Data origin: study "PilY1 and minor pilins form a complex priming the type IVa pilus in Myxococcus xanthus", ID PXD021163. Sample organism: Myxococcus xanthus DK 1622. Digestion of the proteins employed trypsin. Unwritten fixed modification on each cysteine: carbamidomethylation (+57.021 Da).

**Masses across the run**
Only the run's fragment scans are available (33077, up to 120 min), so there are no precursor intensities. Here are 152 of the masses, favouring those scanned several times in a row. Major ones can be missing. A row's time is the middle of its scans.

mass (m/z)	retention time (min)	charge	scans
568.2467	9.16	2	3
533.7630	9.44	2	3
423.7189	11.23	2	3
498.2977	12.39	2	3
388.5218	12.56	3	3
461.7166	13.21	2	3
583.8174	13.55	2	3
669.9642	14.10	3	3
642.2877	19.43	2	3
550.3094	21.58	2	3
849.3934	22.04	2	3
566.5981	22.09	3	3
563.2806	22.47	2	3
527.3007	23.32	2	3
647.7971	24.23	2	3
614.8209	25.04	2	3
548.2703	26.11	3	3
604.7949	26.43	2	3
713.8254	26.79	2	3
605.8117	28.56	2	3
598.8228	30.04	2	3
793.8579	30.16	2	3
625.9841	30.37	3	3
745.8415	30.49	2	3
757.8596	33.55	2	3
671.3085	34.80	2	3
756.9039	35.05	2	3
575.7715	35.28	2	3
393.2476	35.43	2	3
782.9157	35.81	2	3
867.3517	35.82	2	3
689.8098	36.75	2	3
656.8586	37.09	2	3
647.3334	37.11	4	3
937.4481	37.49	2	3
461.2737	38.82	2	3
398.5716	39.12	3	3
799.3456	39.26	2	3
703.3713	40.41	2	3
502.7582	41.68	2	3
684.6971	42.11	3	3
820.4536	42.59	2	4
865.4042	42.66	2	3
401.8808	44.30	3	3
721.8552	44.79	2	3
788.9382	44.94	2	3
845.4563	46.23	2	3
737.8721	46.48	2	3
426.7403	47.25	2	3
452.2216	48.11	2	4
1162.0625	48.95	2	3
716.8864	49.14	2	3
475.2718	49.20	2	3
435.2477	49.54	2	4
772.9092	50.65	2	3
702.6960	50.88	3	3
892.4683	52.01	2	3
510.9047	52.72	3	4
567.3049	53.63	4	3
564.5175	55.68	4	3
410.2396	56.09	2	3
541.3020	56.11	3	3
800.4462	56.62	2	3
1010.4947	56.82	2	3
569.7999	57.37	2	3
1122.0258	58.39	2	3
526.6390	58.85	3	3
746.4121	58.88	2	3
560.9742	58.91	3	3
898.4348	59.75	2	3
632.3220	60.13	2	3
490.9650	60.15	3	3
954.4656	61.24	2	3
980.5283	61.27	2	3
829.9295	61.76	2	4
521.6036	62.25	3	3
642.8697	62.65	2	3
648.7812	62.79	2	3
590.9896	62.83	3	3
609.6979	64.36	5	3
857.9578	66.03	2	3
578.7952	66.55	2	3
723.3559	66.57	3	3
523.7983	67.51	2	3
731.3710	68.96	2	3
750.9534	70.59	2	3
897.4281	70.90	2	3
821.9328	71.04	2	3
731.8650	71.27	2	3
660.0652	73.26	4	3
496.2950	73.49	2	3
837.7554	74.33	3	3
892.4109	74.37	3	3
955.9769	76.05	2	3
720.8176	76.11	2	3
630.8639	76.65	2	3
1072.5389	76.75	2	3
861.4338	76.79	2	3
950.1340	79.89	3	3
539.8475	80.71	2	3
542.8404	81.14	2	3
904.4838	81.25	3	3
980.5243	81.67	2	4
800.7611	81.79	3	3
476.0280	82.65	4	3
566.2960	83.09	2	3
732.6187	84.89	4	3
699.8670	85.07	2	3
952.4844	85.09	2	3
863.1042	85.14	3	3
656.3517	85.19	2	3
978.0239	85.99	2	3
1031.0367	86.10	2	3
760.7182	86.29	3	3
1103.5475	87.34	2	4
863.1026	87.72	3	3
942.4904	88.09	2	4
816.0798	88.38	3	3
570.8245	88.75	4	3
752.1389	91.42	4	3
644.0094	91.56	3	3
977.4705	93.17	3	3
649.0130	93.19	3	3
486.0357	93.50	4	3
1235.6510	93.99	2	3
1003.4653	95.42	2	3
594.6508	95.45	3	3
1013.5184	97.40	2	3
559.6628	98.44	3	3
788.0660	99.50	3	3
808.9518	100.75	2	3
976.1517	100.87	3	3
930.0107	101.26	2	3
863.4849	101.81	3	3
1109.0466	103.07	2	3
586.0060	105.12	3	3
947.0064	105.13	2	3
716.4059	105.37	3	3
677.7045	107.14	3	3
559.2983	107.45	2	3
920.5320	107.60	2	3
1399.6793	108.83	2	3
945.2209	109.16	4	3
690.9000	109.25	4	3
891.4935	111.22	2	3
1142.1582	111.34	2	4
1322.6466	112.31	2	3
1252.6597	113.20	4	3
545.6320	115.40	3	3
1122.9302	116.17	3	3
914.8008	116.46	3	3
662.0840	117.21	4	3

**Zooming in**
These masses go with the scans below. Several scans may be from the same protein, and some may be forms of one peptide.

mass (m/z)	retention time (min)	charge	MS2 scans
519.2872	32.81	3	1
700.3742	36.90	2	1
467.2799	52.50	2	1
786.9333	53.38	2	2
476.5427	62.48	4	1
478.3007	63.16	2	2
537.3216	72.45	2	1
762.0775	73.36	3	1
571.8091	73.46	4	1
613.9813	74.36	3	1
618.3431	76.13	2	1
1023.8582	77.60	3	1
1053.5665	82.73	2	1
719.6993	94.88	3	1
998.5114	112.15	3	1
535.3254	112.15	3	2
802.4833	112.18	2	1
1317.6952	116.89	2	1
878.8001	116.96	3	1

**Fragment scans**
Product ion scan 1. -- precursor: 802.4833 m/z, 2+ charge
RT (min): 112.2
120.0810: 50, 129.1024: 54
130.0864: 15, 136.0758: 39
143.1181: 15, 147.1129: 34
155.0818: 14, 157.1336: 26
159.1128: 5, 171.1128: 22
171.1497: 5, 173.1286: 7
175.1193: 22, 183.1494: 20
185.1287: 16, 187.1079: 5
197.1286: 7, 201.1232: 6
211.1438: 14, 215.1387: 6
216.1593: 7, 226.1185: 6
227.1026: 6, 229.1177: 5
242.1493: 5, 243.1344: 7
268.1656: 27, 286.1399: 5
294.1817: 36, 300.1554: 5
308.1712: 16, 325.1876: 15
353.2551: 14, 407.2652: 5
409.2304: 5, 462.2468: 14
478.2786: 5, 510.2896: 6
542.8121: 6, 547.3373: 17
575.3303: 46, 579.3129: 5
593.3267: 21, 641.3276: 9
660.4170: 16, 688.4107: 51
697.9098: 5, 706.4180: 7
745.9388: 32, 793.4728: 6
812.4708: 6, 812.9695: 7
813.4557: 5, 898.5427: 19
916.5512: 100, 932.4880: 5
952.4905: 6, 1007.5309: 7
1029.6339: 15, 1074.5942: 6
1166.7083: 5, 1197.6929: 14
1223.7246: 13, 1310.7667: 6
Assigned peaks: 120.08 [F immonium], 129.10 [y1-H2O+], 130.09 [y1-NH3+], 143.12 [int GL-CO], 147.11 [y1+], 155.08 [int PG], 171.11 [int GL], 183.15 [a2+], 211.14 [b2+], 215.14 [int EL-CO], 243.13 [int EL], 268.17 [b3+], 294.18 [y2+], 300.16 [int IGE], 308.17 [int LGH], 325.19 [int PGLG], 407.27 [y3+], 462.25 [int PGLGH], 510.29 [int PIIGE], 547.34 [a6+], 575.33 [b6+], 593.33 [y5+], 660.42 [a7+], 688.41 [b7+], 706.42 [y6+], 745.94 [y14++], 793.47 [parent-H2O++], 898.54 [b9+], 916.55 [y8+], 1029.63 [y9+], 1197.69 [b12+], 1223.72 [y11+]
Likeliest peptide: LPGLGHIPIIGELFK - 99%
Source protein: Protein transporter, outer bacterial membrane secretin (Secretin) family (MXAN_3106, Q1D7R4)

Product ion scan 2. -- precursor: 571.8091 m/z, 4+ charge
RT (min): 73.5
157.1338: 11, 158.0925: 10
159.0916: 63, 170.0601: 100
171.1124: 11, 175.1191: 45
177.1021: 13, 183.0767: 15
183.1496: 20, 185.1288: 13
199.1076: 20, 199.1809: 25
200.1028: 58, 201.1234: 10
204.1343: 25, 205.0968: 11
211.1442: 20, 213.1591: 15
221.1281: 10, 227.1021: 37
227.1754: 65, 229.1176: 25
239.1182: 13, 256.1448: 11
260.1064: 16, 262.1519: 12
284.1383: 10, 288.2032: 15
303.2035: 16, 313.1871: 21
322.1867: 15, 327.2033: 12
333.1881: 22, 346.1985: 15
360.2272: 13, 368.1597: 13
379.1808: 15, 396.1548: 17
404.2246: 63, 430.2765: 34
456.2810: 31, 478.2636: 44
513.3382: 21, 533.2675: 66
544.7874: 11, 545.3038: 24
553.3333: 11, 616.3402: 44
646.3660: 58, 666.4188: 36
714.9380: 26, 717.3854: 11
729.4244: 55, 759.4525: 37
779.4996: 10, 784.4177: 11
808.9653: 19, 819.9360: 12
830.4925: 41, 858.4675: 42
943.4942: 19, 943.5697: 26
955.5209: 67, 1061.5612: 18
Assigned peaks: 158.09 [y1-NH3+], 175.12 [y1+], 211.14 [b2-NH3+], 262.15 [y2+], 333.19 [y3+], 404.22 [y4+], 456.28 [b4+], 533.27 [y5+], 553.33 [b5+], 666.42 [b6+], 717.39 [y7+], 779.50 [b7+], 784.42 [b14++], 819.94 [b15++], 943.49 [y9+]
Likeliest peptide: KVEVPLLGFDKDPEALEAASR - 99%
Source protein: RNA methyltransferase (BHS09_07200, A0AAE6KW81)
Likely interfering peptide: WPELADALAR/2 at m/z 571.30, with 284.14 [b2+], 430.28 [y4+], 545.30 [y5+], 616.34 [y6+], 729.42 [y7+], 858.47 [y8+], 955.52 [y9+]

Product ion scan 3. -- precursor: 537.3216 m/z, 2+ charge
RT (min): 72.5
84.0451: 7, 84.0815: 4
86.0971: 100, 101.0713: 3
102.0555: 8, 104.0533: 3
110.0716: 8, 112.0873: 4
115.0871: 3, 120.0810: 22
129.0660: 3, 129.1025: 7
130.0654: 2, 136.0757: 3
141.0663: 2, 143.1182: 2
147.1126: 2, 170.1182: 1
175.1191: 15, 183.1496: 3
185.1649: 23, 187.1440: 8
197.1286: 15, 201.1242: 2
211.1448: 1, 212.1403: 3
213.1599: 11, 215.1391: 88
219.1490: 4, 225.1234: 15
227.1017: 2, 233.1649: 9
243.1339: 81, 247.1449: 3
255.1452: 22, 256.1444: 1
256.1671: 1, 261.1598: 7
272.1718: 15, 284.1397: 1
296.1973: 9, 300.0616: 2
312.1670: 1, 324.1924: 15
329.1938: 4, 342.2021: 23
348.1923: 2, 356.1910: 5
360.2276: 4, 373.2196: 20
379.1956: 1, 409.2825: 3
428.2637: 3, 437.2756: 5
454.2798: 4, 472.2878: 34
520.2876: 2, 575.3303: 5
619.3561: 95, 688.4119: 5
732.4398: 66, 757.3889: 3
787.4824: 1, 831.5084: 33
Assigned peaks: 84.05 [E-H2O immonium], 86.10 [L/I immonium], 102.06 [a1+], 112.09 [R-NH3 immonium], 120.08 [F immonium], 175.12 [y1+], 185.16 [int LV-CO], 201.12 [int VT], 213.16 [int LV], 215.14 [a2+], 219.15 [int FV-CO], 225.12 [b2-H2O+], 233.16 [int IF-CO], 243.13 [b2+], 247.14 [int FV], 255.15 [y2-NH3+], 261.16 [int IF], 272.17 [y2+], 324.19 [b3-H2O+], 342.20 [b3+], 348.19 [int FVT], 356.19 [y3-NH3+], 360.23 [int VIF], 373.22 [y3+], 437.28 [b4-H2O+], 454.28 [y4-H2O+], 472.29 [y4+], 619.36 [y5+], 732.44 [y6+], 831.51 [y7+]
Likeliest peptide: ELVIFVTPR - 99%
Source protein: Protein transporter, outer bacterial membrane secretin (Secretin) family (MXAN_3106, Q1D7R4)

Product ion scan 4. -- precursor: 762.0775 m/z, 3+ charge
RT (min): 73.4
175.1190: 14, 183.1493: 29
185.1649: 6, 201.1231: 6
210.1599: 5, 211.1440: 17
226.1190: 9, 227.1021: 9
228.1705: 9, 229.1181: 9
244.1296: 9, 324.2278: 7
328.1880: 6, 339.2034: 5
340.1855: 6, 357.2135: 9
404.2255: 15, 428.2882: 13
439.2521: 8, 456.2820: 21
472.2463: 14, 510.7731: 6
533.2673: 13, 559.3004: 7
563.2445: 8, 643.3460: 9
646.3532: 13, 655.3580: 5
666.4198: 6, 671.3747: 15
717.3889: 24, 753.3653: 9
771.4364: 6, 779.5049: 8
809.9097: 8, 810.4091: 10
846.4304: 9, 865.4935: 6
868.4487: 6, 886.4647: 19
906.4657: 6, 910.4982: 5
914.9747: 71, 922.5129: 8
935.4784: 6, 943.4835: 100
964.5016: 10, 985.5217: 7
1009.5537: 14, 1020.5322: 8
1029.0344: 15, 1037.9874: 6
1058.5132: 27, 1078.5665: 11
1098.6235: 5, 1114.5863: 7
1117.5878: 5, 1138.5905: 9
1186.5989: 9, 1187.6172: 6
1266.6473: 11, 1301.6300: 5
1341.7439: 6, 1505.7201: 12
The same neutral mass as scan 2, in a different charge state and at about the same time. Recurring here: scan 2's b4+, b6+, b7+, y1+, y4+, y5+, y7+ and y9+.
Assigned peaks: 175.12 [y1+], 201.12 [int VE-CO], 210.16 [b2-H2O+], 211.14 [b2-NH3+], 227.10 [int PE], 228.17 [b2+], 229.12 [int VE], 244.13 [int DK], 324.23 [int PLL], 328.19 [int VEV], 339.20 [b3-H2O+], 340.19 [b3-NH3+], 357.21 [b3+], 404.23 [y4+], 428.29 [a4+], 439.25 [b4-NH3+], 456.28 [b4+], 472.25 [y9++], 533.27 [y5+], 643.35 [y18+++], 646.35 [y6+], 666.42 [b6+], 671.37 [b12++], 717.39 [y7+], 753.37 [y14++], 779.50 [b7+], 809.91 [y15++], 810.41 [y15++ iso1], 846.43 [y8+], 906.47 [y17-NH3++], 914.97 [y17++], 943.48 [y9+], 964.50 [y18++], 1029.03 [y19++], 1058.51 [y10+], 1078.57 [y20++], 1098.62 [b10+], 1186.60 [y11+], 1301.63 [y12+], 1341.74 [b12+], 1505.72 [y14+]
Likeliest peptide: KVEVPLLGFDKDPEALEAASR - 99%
Source protein: RNA methyltransferase (BHS09_07200, A0AAE6KW81)

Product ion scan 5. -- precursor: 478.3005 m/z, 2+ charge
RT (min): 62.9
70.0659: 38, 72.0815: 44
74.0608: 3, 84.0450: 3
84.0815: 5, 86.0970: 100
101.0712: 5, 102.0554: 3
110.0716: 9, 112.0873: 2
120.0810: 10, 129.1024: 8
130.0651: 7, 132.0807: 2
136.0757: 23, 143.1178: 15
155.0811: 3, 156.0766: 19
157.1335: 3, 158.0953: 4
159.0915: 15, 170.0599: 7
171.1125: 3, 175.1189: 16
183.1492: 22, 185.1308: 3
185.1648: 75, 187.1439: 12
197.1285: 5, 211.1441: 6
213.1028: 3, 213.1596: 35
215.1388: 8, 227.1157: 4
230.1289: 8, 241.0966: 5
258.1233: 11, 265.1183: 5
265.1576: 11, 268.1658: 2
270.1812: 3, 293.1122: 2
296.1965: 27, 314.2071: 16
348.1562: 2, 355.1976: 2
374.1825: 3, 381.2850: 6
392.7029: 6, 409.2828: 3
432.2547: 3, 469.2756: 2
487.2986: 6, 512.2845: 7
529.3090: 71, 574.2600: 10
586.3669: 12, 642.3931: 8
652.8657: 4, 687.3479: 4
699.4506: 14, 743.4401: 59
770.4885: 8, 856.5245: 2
Assigned peaks: 70.07 [P immonium], 72.08 [V immonium], 74.06 [T immonium], 86.10 [L/I immonium], 112.09 [R-NH3 immonium], 143.12 [int GL-CO], 155.08 [int PG], 171.11 [int GL], 175.12 [y1+], 183.15 [int IP-CO], 185.16 [a2+], 187.14 [int IT-CO], 197.13 [int IT-H2O], 211.14 [int IP], 213.16 [b2+], 215.14 [int IT], 265.16 [y5++], 268.17 [int IPG], 296.20 [b3-H2O+], 314.21 [b3+], 355.20 [int PGLS], 409.28 [b4-H2O+], 432.25 [y4+], 512.28 [y5-NH3+], 529.31 [y5+], 642.39 [y6+], 743.44 [y7+], 856.52 [y8+]
Likeliest peptide: VITIPGLSR - 99%
Source protein: Protein transporter, outer bacterial membrane secretin (Secretin) family (MXAN_3106, Q1D7R4)

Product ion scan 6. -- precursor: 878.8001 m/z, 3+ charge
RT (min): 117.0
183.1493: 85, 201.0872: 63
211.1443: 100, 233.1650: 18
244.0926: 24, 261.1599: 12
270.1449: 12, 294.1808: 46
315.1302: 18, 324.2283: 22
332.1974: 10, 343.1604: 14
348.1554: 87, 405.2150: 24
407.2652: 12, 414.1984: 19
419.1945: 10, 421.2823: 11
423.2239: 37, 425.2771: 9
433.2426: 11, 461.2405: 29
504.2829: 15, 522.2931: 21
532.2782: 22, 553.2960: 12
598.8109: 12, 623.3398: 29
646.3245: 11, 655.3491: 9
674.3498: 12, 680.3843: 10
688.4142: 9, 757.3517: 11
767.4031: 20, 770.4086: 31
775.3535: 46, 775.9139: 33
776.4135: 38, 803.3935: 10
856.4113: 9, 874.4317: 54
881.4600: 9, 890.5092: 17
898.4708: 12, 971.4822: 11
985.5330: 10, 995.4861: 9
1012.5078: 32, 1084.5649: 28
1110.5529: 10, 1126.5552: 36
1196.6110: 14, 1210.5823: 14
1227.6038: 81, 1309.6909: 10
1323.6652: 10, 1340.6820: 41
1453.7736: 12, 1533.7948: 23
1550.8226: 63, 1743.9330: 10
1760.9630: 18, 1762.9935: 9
Assigned peaks: 183.15 [int PI-CO], 201.09 [b2+], 211.14 [int PI], 233.17 [int FL-CO], 244.09 [int GGE], 261.16 [int FL], 294.18 [y2+], 315.13 [int AGGE], 324.23 [int IPL], 332.20 [int FLA], 343.16 [int GGEV], 348.16 [b3+], 405.22 [y3-H2O+], 407.27 [int VPIP], 421.28 [int PIPL], 423.22 [y3+], 425.28 [int PLIT], 433.24 [a4+], 461.24 [b4+], 504.28 [y4-H2O+], 522.29 [y4+], 532.28 [b5+], 623.34 [y5+], 646.32 [b7+], 757.35 [b8-H2O+], 767.40 [y13-NH3++], 770.41 [y6+], 775.35 [b8+], 775.91 [y13++], 776.41 [y13++ iso1], 856.41 [b9-H2O+], 874.43 [b9+], 898.47 [y7+], 971.48 [b10+], 995.49 [y8-NH3+], 1012.51 [y8+], 1084.56 [b11+], 1126.56 [y9+], 1210.58 [y10-NH3+], 1227.60 [y10+], 1323.67 [y11-NH3+], 1340.68 [y11+], 1453.77 [y12+], 1533.79 [y13-NH3+], 1550.82 [y13+], 1743.93 [y15-NH3+], 1760.96 [y15+]
Likeliest peptide: AEFLAGGEVPIPLITNNQFTVEFK - 99%
Source protein: Protein transporter, outer bacterial membrane secretin (Secretin) family (MXAN_3106, Q1D7R4)

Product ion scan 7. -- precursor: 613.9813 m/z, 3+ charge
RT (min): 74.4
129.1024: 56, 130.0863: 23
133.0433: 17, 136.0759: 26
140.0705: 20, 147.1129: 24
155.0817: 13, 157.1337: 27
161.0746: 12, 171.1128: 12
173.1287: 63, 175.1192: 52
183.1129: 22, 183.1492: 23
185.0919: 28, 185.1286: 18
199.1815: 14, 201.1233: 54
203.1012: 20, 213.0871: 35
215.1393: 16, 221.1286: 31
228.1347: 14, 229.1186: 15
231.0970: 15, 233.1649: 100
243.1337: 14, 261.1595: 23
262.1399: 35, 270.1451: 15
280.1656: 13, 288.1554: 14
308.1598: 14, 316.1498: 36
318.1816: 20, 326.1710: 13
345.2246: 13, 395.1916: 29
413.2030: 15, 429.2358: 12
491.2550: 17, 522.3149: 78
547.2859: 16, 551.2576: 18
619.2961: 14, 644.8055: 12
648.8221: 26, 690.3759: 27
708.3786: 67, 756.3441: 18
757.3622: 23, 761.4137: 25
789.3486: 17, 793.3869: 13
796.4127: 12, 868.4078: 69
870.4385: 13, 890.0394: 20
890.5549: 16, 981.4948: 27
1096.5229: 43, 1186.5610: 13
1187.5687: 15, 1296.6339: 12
Assigned peaks: 133.04 [C(cam) immonium], 175.12 [y1+], 203.10 [a2+], 213.09 [b2-H2O+], 231.10 [b2+], 270.15 [int SLS-H2O], 288.16 [int SLS], 316.15 [int SLD], 326.17 [b3-H2O+], 413.20 [b4-H2O+], 429.24 [int LSLD], 491.26 [y8++], 522.31 [y4+], 648.82 [y11++], 690.38 [y6-H2O+], 708.38 [y6+], 796.41 [y14-H2O++], 868.41 [y7+], 981.49 [y8+], 1096.52 [y9+], 1296.63 [y11+]
Likeliest peptide: ETLSLSLDLCGEPLHR - 99%
Source protein: RNA methyltransferase (BHS09_07200, A0AAE6KW81)

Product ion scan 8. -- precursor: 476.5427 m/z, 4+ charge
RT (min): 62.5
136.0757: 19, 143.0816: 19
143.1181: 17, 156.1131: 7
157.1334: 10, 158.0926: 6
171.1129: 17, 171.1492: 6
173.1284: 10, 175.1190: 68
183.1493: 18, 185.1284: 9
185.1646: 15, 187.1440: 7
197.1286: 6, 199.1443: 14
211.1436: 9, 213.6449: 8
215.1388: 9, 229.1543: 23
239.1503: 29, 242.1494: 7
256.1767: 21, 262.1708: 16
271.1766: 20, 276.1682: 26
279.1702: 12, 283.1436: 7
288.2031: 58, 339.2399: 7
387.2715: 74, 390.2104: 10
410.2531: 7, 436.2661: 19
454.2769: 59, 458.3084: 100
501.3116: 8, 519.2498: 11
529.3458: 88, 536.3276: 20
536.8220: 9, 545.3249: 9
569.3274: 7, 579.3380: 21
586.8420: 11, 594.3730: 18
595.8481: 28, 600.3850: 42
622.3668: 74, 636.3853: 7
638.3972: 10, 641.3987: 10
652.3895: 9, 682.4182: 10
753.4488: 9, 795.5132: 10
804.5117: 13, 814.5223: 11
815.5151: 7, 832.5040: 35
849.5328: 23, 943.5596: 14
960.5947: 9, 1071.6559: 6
Assigned peaks: 143.08 [int AA], 143.12 [int AV-CO], 157.13 [int LA-CO], 158.09 [y1-NH3+], 171.11 [int AV], 175.12 [y1+], 183.15 [int PL-CO], 185.13 [int LA], 187.14 [int TL-CO], 197.13 [int TL-H2O], 211.14 [int PL], 215.14 [int TL], 239.15 [b2-NH3+], 242.15 [int AAV], 256.18 [b2+], 271.18 [y2-NH3+], 276.17 [b5++], 288.20 [y2+], 339.24 [int PLK], 387.27 [y3+], 436.27 [b4-H2O+], 454.28 [b4+], 458.31 [y4+], 529.35 [y5+], 536.33 [y10++], 545.32 [b10++], 569.33 [int PLKET], 586.84 [b11-H2O++], 594.37 [a6+], 595.85 [b11++], 600.39 [y6+], 622.37 [b6+], 641.40 [y12++], 652.39 [b12++], 682.42 [int PLKETL], 804.51 [a8+], 814.52 [y8+], 832.50 [b8+], 943.56 [y9+], 960.59 [b9+], 1071.66 [y10+]
Likeliest peptide: VRPTPAPLKETLAAAVLR - 99%
Source protein: RNA methyltransferase (BHS09_07200, A0AAE6KW81)

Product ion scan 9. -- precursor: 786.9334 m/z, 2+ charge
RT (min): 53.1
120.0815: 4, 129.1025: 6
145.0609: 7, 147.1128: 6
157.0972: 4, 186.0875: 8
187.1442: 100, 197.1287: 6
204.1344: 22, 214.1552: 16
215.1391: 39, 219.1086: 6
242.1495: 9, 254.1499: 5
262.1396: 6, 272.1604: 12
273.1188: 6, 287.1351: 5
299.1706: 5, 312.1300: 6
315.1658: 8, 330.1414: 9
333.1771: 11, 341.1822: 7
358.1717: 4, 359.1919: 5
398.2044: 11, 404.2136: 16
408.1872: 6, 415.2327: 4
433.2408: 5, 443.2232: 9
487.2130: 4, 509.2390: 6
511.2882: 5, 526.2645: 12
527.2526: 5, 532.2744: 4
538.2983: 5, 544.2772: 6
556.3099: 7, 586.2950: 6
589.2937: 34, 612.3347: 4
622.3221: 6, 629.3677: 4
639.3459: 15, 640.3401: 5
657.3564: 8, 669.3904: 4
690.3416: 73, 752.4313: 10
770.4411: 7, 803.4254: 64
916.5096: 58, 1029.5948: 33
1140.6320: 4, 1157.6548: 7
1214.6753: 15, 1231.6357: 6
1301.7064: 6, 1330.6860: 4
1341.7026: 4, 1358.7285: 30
Assigned peaks: 129.10 [y1-H2O+], 145.06 [int GS], 147.11 [y1+], 186.09 [int GQ], 187.14 [a2+], 197.13 [b2-H2O+], 204.13 [y2+], 214.16 [int QL-CO], 215.14 [b2+], 242.15 [int QL], 254.15 [b3-H2O+], 272.16 [b3+], 273.12 [int SGQ], 287.14 [int TGQ], 299.17 [int GQL], 315.17 [y3-H2O+], 330.14 [int GSGQ], 333.18 [y3+], 341.18 [b4-H2O+], 358.17 [int TGQA], 359.19 [b4+], 398.20 [b5-H2O+], 404.21 [y4+], 526.26 [b6-H2O+], 532.27 [y5+], 544.28 [b6+], 589.29 [y6+], 639.35 [b7-H2O+], 657.36 [b7+], 690.34 [y7+], 752.43 [b8-H2O+], 770.44 [b8+], 803.43 [y8+], 916.51 [y9+], 1029.59 [y10+], 1140.63 [y11-NH3+], 1157.65 [y11+], 1214.68 [y12+], 1301.71 [y13+], 1341.70 [y14-NH3+], 1358.73 [y14+]
Likeliest peptide: TLGSGQLLITGQAEGK - 99%
Source protein: Protein transporter, outer bacterial membrane secretin (Secretin) family (MXAN_3106, Q1D7R4)

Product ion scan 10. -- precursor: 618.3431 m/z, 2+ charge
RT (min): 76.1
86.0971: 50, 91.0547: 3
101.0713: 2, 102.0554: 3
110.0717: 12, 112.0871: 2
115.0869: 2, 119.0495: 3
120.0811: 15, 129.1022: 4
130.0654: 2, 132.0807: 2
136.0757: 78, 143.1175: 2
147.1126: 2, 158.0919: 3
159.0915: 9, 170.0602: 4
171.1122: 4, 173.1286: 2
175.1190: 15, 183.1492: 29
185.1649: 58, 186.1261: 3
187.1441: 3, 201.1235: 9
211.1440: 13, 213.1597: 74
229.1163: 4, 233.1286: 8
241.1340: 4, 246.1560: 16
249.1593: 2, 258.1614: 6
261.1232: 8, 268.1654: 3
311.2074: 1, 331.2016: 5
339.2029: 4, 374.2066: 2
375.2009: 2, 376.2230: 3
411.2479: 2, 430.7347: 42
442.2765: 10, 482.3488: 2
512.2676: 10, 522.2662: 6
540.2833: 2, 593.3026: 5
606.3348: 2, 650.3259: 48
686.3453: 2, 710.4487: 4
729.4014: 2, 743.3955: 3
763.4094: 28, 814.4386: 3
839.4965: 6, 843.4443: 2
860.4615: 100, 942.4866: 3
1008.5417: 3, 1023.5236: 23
Assigned peaks: 86.10 [L/I immonium], 102.06 [E immonium], 112.09 [R-NH3 immonium], 120.08 [F immonium], 136.08 [Y immonium], 143.12 [int LG-CO], 158.09 [y1-NH3+], 171.11 [int LG], 175.12 [y1+], 183.15 [int PL-CO], 185.16 [a2+], 211.14 [int PL], 213.16 [b2+], 233.13 [int YP-CO], 246.16 [y2+], 261.12 [int YP], 268.17 [int PLG], 339.20 [int PLGA], 374.21 [int LYP], 375.20 [y3+], 376.22 [b3+], 430.73 [y8++], 512.27 [y9++], 522.27 [y4+], 593.30 [y5+], 650.33 [y6+], 763.41 [y7+], 860.46 [y8+], 1023.52 [y9+]
Likeliest peptide: VLYPLGAFEAR - 99%
Source protein: RNA methyltransferase (BHS09_07200, A0AAE6KW81)

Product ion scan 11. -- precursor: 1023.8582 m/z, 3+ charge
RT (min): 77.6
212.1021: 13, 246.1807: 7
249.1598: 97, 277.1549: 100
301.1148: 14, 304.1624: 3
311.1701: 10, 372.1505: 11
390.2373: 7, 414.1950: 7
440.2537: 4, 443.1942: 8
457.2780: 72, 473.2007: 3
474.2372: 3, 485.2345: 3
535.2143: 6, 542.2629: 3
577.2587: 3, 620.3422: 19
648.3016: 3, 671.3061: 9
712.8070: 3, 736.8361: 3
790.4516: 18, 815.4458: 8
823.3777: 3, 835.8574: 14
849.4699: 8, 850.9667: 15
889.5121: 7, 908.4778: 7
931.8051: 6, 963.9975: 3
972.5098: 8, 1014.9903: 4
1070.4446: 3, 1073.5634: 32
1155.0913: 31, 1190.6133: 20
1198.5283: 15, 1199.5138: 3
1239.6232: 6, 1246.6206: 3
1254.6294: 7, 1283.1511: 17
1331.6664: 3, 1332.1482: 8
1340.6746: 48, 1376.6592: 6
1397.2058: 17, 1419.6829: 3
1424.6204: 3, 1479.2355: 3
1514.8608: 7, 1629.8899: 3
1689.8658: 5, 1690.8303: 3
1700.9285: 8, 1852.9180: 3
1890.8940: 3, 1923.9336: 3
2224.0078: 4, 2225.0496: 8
Assigned peaks: 212.10 [int PN], 246.18 [y2+], 249.16 [a2+], 277.15 [b2+], 301.11 [int DGQ], 311.17 [int PNV], 372.15 [int DGQA], 390.24 [b3+], 414.20 [int LDGQ], 440.25 [y4-NH3+], 457.28 [y4+], 474.24 [int YPNV], 620.34 [y5+], 790.45 [y7+], 815.45 [y14++], 850.97 [y15++], 889.51 [y8+], 908.48 [y16++], 931.81 [y25+++], 964.00 [y17-NH3++], 972.51 [y17++], 1073.56 [y19++], 1155.09 [y20++], 1190.61 [y21++], 1254.63 [y22++], 1283.15 [y23++], 1331.67 [y24-H2O++], 1332.15 [y24-NH3++], 1340.67 [y24++], 1397.21 [y25++], 1514.86 [y13+], 1629.89 [y14+], 1700.93 [y15+]
Likeliest peptide: IYLDGQAYTTQDADRIEQVVGLYPNVK - 99%
Source protein: Protein transporter, outer bacterial membrane secretin (Secretin) family (MXAN_3106, Q1D7R4)

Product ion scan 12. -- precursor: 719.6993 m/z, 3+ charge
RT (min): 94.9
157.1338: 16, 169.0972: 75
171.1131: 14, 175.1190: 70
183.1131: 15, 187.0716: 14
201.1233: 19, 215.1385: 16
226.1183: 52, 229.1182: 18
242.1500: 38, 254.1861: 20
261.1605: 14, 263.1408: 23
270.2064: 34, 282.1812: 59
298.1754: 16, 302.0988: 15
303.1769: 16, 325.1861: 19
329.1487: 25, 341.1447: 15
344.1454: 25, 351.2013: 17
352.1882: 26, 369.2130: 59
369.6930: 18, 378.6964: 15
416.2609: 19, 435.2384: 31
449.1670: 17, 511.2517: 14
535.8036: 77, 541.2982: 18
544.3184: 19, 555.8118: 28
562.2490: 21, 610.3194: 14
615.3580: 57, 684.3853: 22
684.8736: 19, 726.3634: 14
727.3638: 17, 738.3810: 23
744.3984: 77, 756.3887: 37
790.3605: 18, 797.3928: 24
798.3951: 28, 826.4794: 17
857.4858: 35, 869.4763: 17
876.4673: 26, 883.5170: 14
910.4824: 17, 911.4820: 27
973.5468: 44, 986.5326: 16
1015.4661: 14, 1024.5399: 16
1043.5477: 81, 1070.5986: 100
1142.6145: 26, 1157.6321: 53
Assigned peaks: 175.12 [y1+], 201.12 [a2+], 229.12 [b2+], 302.10 [int DDA], 303.18 [y2+], 325.19 [int PQV], 341.14 [int DPQ], 344.15 [b3+], 416.26 [y3+], 449.17 [int DDAF], 511.25 [int PQVGE], 544.32 [y4+], 562.25 [b5+], 615.36 [y5+], 727.36 [y6-NH3+], 744.40 [y6+], 790.36 [b7+], 857.49 [y7+], 986.53 [y8+], 1015.47 [b9+], 1043.55 [y9+], 1142.61 [y10+]
Likeliest peptide: LDDAFLDPQVGEIEAQLQR - 99%
Source protein: Uncharacterized protein (MXAN_3723, Q1D615)

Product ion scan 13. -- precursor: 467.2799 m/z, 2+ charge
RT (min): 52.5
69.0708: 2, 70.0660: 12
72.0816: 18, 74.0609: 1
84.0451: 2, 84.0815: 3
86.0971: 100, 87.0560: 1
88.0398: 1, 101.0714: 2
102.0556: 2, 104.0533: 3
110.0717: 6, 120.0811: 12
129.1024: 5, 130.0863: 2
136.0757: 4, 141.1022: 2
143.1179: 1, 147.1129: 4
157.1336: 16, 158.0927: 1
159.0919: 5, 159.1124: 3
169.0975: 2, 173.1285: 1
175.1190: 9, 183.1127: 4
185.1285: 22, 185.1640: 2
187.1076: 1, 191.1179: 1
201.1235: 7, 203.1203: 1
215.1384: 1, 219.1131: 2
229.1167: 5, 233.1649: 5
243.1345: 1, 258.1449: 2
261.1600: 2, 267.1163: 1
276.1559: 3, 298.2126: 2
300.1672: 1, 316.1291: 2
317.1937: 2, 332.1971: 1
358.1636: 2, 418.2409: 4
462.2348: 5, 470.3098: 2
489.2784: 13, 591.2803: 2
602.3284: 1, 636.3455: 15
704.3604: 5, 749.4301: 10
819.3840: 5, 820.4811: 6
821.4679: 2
Assigned peaks: 74.06 [T immonium], 86.10 [L/I immonium], 120.08 [F immonium], 157.13 [a2+], 158.09 [y1-NH3+], 175.12 [y1+], 185.13 [b2+], 191.12 [int FA-CO], 219.11 [int FA], 233.16 [int LF-CO], 261.16 [int LF], 298.21 [b3+], 300.17 [y3-NH3+], 317.19 [y3+], 332.20 [int ALF], 418.24 [y4+], 489.28 [y5+], 636.35 [y6+], 749.43 [y7+]
Likeliest peptide: IALFATAAR - 99%
Source protein: RNA methyltransferase (BHS09_07200, A0AAE6KW81)
Likely interfering peptide: LDLEWEK/2 at m/z 466.74, with 147.11 [y1+], 229.12 [b2+], 276.16 [y2+], 462.23 [y3+], 591.28 [y4+], 704.36 [y5+], 819.38 [y6+]

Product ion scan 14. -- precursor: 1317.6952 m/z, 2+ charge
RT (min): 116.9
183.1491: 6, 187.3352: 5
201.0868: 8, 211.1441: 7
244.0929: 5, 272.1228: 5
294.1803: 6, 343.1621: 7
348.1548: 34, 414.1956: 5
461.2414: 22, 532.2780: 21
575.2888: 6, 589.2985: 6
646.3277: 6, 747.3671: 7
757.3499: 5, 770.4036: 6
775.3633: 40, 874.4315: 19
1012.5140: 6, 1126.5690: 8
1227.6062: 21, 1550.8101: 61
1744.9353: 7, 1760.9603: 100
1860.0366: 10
The same neutral mass as scan 6, at another charge and at about the same time. Recurring here: scan 6's b9+, y2+, y6+, y8+, y9+, y10+, y13+ and y15+.
Assigned peaks: 183.15 [int PI-CO], 201.09 [b2+], 211.14 [int PI], 244.09 [int GGE], 294.18 [y2+], 343.16 [int GGEV], 348.15 [b3+], 461.24 [b4+], 532.28 [b5+], 589.30 [b6+], 646.33 [b7+], 747.37 [a8+], 757.35 [b8-H2O+], 770.40 [y6+], 775.36 [b8+], 874.43 [b9+], 1012.51 [y8+], 1126.57 [y9+], 1227.61 [y10+], 1550.81 [y13+], 1760.96 [y15+], 1860.04 [y16+]
Likeliest peptide: AEFLAGGEVPIPLITNNQFTVEFK - 99%
Source protein: Protein transporter, outer bacterial membrane secretin (Secretin) family (MXAN_3106, Q1D7R4)

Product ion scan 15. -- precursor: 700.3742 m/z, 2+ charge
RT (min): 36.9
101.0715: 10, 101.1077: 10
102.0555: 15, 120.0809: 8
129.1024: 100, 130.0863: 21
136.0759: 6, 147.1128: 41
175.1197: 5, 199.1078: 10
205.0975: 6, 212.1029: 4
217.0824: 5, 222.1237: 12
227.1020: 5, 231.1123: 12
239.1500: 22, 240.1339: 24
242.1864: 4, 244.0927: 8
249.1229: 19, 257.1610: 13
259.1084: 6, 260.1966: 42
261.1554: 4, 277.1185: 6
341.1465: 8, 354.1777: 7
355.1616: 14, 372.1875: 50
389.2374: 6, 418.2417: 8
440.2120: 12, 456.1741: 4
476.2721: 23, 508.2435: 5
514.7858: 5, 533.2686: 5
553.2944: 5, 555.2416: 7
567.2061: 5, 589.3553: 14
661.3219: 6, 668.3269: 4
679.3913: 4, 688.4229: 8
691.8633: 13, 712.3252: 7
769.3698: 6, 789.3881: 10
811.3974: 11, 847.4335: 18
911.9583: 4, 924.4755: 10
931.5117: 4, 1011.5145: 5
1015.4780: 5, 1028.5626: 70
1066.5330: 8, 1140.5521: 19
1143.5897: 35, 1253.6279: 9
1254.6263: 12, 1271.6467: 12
Assigned peaks: 101.07 [Q immonium], 101.11 [a1+], 102.06 [E immonium], 129.10 [y1-H2O+], 130.09 [y1-NH3+], 147.11 [y1+], 212.10 [int PN], 217.08 [int SE], 239.15 [b2-H2O+], 240.13 [b2-NH3+], 242.19 [y2-H2O+], 244.09 [int QD], 257.16 [b2+], 260.20 [y2+], 341.15 [int QDP], 354.18 [b3-H2O+], 355.16 [b3-NH3+], 372.19 [b3+], 389.24 [y3+], 440.21 [int PNEV], 456.17 [int DPNE], 476.27 [y4+], 514.79 [y9++], 553.29 [int PNEVI], 589.36 [y5+], 688.42 [y6+], 691.86 [parent-NH3++], 712.33 [b6+], 811.40 [b7+], 924.48 [b8+], 931.51 [y8+], 1011.51 [b9+], 1028.56 [y9+], 1140.55 [b10+], 1143.59 [y10+], 1253.63 [b11+], 1254.63 [y11-NH3+], 1271.65 [y11+]
Likeliest peptide: KQDPNEVISEIK - 99%
Source protein: Protein transporter, outer bacterial membrane secretin (Secretin) family (MXAN_3106, Q1D7R4)
Likely interfering peptide: EFEPTRPLNPEQQDATAR/3 at m/z 700.34, with 175.12 [y1+], 277.12 [b2+], 418.24 [y4+], 533.27 [y5+], 661.32 [y6+], 789.39 [y7+], 1015.48 [y9+]

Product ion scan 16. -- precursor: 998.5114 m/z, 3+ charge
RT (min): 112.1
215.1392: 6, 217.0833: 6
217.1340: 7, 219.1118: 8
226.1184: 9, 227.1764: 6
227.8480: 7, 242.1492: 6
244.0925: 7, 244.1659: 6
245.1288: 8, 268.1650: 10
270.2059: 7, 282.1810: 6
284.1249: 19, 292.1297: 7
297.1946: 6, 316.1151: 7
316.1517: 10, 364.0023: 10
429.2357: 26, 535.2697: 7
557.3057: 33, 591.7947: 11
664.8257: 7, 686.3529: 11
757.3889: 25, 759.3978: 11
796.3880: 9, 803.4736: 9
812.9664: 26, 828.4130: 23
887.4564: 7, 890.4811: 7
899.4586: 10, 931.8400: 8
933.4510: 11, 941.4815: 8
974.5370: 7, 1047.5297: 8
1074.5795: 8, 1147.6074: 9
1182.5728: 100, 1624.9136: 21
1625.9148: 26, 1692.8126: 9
Assigned peaks: 217.08 [b2+], 226.12 [int GPA], 227.18 [int LI], 244.09 [int QD], 282.18 [int PAI], 284.12 [int PAD], 316.15 [b3+], 429.24 [b4+], 557.31 [y5+], 591.79 [y12++], 686.35 [y6+], 757.39 [y7+], 828.41 [y8+], 899.46 [y9+], 1182.57 [y12+]
Likeliest peptide: SEVLIDVGPAIDVQDFLPADAAAEPDAVR - 90%
Source protein: Acyltransferase domain protein (MXAN_5761, Q1D0C5)

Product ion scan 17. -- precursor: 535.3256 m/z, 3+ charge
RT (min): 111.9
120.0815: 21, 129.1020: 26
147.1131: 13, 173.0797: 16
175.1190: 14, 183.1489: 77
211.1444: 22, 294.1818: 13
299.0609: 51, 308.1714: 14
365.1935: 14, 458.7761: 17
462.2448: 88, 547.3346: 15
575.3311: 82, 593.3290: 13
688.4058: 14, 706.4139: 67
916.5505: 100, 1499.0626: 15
Same neutral mass as scan 1, in a different charge state and at about the same time. Recurring here: scan 1's b2+, b6+, y1+, y2+, y5+, y6+ and y8+.
Assigned peaks: 120.08 [F immonium], 129.10 [y1-H2O+], 147.11 [y1+], 183.15 [a2+], 211.14 [b2+], 294.18 [y2+], 308.17 [int LGH], 365.19 [int GLGH], 458.78 [y8++], 462.24 [int PGLGH], 547.33 [a6+], 575.33 [b6+], 593.33 [y5+], 706.41 [y6+], 916.55 [y8+]
Likeliest peptide: LPGLGHIPIIGELFK - 99%
Source protein: Protein transporter, outer bacterial membrane secretin (Secretin) family (MXAN_3106, Q1D7R4)

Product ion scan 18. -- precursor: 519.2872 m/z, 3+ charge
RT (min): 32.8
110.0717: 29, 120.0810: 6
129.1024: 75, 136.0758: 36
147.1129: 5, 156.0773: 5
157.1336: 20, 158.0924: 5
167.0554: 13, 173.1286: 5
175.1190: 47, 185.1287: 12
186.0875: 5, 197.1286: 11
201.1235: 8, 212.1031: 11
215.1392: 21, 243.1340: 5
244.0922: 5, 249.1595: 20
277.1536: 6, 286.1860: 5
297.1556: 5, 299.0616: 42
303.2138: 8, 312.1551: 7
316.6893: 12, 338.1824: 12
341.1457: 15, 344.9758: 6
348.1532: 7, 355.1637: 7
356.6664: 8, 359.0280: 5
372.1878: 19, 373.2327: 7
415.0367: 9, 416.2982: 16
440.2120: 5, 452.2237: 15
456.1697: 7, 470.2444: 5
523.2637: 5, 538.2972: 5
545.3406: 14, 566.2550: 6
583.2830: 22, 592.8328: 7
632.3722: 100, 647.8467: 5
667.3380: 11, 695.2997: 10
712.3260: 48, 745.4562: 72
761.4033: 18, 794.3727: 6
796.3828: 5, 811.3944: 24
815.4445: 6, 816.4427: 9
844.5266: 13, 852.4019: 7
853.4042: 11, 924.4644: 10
Compared with scan 15, this peptide measures about 156.11 Da heavier. Recurring here: that scan's b3+, b6+ and b7+. Shifted by that mass: scan 15's y1+ to 303.21 (y2+ here), y2+ to 416.30 (y3+ here), y3+ to 545.34 (y4+ here), y4+ to 632.37 (y5+ here), y5+ to 745.46 (y6+ here).
Assigned peaks: 120.08 [b2-H2O++], 158.09 [y1-NH3+], 173.13 [int IS-CO], 175.12 [y1+], 201.12 [int IS], 212.10 [int PN], 215.14 [int EI-CO], 243.13 [int EI], 244.09 [int QD], 286.19 [y2-NH3+], 303.21 [y2+], 316.69 [y5++], 341.15 [int QDP], 348.15 [b6-NH3++], 355.16 [b3-NH3+], 356.67 [b6++], 372.19 [b3+], 373.23 [y6++], 416.30 [y3+], 440.21 [int PNEV], 456.17 [int DPNE], 545.34 [y4+], 566.26 [b5-NH3+], 583.28 [b5+], 592.83 [y10++], 632.37 [y5+], 695.30 [b6-NH3+], 712.33 [b6+], 745.46 [y6+], 794.37 [b7-NH3+], 811.39 [b7+], 844.53 [y7+]
Likeliest peptide: KQDPNEVISEIKR - 99%
Source protein: Protein transporter, outer bacterial membrane secretin (Secretin) family (MXAN_3106, Q1D7R4)

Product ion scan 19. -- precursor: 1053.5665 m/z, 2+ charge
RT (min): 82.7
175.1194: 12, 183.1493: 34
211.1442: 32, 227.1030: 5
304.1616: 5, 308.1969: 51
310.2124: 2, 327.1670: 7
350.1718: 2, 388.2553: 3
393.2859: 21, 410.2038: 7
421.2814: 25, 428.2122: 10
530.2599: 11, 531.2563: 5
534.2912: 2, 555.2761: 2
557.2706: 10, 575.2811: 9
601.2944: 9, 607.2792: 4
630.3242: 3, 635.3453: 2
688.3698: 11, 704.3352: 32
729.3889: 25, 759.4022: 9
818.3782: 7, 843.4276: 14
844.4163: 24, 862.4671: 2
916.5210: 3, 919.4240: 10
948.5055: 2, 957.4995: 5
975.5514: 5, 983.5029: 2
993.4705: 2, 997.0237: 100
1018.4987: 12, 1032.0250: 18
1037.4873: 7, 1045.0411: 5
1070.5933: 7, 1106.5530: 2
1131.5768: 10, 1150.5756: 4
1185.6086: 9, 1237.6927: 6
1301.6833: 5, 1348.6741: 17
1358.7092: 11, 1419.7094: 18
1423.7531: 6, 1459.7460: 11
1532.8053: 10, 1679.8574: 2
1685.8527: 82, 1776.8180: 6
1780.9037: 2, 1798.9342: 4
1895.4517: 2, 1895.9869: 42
Assigned peaks: 175.12 [y1+], 183.15 [a2+], 211.14 [b2+], 227.10 [int PE], 308.20 [b3+], 393.29 [a4+], 410.20 [int TNPP], 421.28 [b4+], 534.29 [int PPLPE], 555.28 [int PETGGL], 607.28 [y5+], 704.34 [y6+], 818.38 [y7+], 843.43 [y16++], 862.47 [b9+], 919.42 [y8+], 948.51 [y18++], 975.55 [b10+], 997.02 [y19++], 1018.50 [y9+], 1045.04 [parent-NH3++], 1131.58 [y10+], 1301.68 [y12+], 1358.71 [y13+], 1459.75 [y14+], 1685.85 [y16+], 1798.93 [y17+], 1895.99 [y18+]
Likeliest peptide: LPPLPETGGLIVTNPPYGDR - 50% / LPPLPETGGLLVTNPPYGDR - 50%
I/L variants: identical fragment masses.
Source protein: RNA methyltransferase (BHS09_07200, A0AAE6KW81)

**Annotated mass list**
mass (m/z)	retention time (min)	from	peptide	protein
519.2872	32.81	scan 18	KQDPNEVISEIKR	Protein transporter, outer bacterial membrane secretin (Secretin) family (Q1D7R4)
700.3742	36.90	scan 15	KQDPNEVISEIK	Protein transporter, outer bacterial membrane secretin (Secretin) family (Q1D7R4)
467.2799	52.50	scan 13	IALFATAAR	RNA methyltransferase (A0AAE6KW81)
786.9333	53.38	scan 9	TLGSGQLLITGQAEGK	Protein transporter, outer bacterial membrane secretin (Secretin) family (Q1D7R4)
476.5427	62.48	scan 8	VRPTPAPLKETLAAAVLR	RNA methyltransferase (A0AAE6KW81)
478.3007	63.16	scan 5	VITIPGLSR	Protein transporter, outer bacterial membrane secretin (Secretin) family (Q1D7R4)
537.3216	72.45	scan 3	ELVIFVTPR	Protein transporter, outer bacterial membrane secretin (Secretin) family (Q1D7R4)
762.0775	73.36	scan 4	KVEVPLLGFDKDPEALEAASR	RNA methyltransferase (A0AAE6KW81)
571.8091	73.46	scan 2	KVEVPLLGFDKDPEALEAASR	RNA methyltransferase (A0AAE6KW81)
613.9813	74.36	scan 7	ETLSLSLDLCGEPLHR	RNA methyltransferase (A0AAE6KW81)
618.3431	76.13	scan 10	VLYPLGAFEAR	RNA methyltransferase (A0AAE6KW81)
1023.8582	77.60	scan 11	IYLDGQAYTTQDADRIEQVVGLYPNVK	Protein transporter, outer bacterial membrane secretin (Secretin) family (Q1D7R4)
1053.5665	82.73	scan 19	LPPLPETGGLIVTNPPYGDR (I or L uncertain)	RNA methyltransferase (A0AAE6KW81)
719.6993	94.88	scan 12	LDDAFLDPQVGEIEAQLQR	Uncharacterized protein (Q1D615)
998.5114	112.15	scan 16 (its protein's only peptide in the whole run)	SEVLIDVGPAIDVQDFLPADAAAEPDAVR	Acyltransferase domain protein (Q1D0C5) (rests on one peptide)
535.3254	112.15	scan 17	LPGLGHIPIIGELFK	Protein transporter, outer bacterial membrane secretin (Secretin) family (Q1D7R4)
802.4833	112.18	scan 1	LPGLGHIPIIGELFK	Protein transporter, outer bacterial membrane secretin (Secretin) family (Q1D7R4)
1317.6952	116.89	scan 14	AEFLAGGEVPIPLITNNQFTVEFK	Protein transporter, outer bacterial membrane secretin (Secretin) family (Q1D7R4)
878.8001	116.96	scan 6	AEFLAGGEVPIPLITNNQFTVEFK	Protein transporter, outer bacterial membrane secretin (Secretin) family (Q1D7R4)

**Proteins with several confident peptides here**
- Scans 1, 3, 5, 6, 9, 11, 14, 15, 17 and 18: 8 peptides of Protein transporter, outer bacterial membrane secretin (Secretin) family (MXAN_3106, Q1D7R4). These scans cover residues 40-48, 61-76, 97-109, 126-152, 314-337, 417-431 and 441-449 of its 482 residues.
- Scans 2, 4, 7, 8, 10, 13 and 19: 6 peptides of RNA methyltransferase (BHS09_07200, A0AAE6KW81). These scans cover residues 5-13, 60-70, 149-164, 169-186, 254-274 and 295-314 of its 418 residues.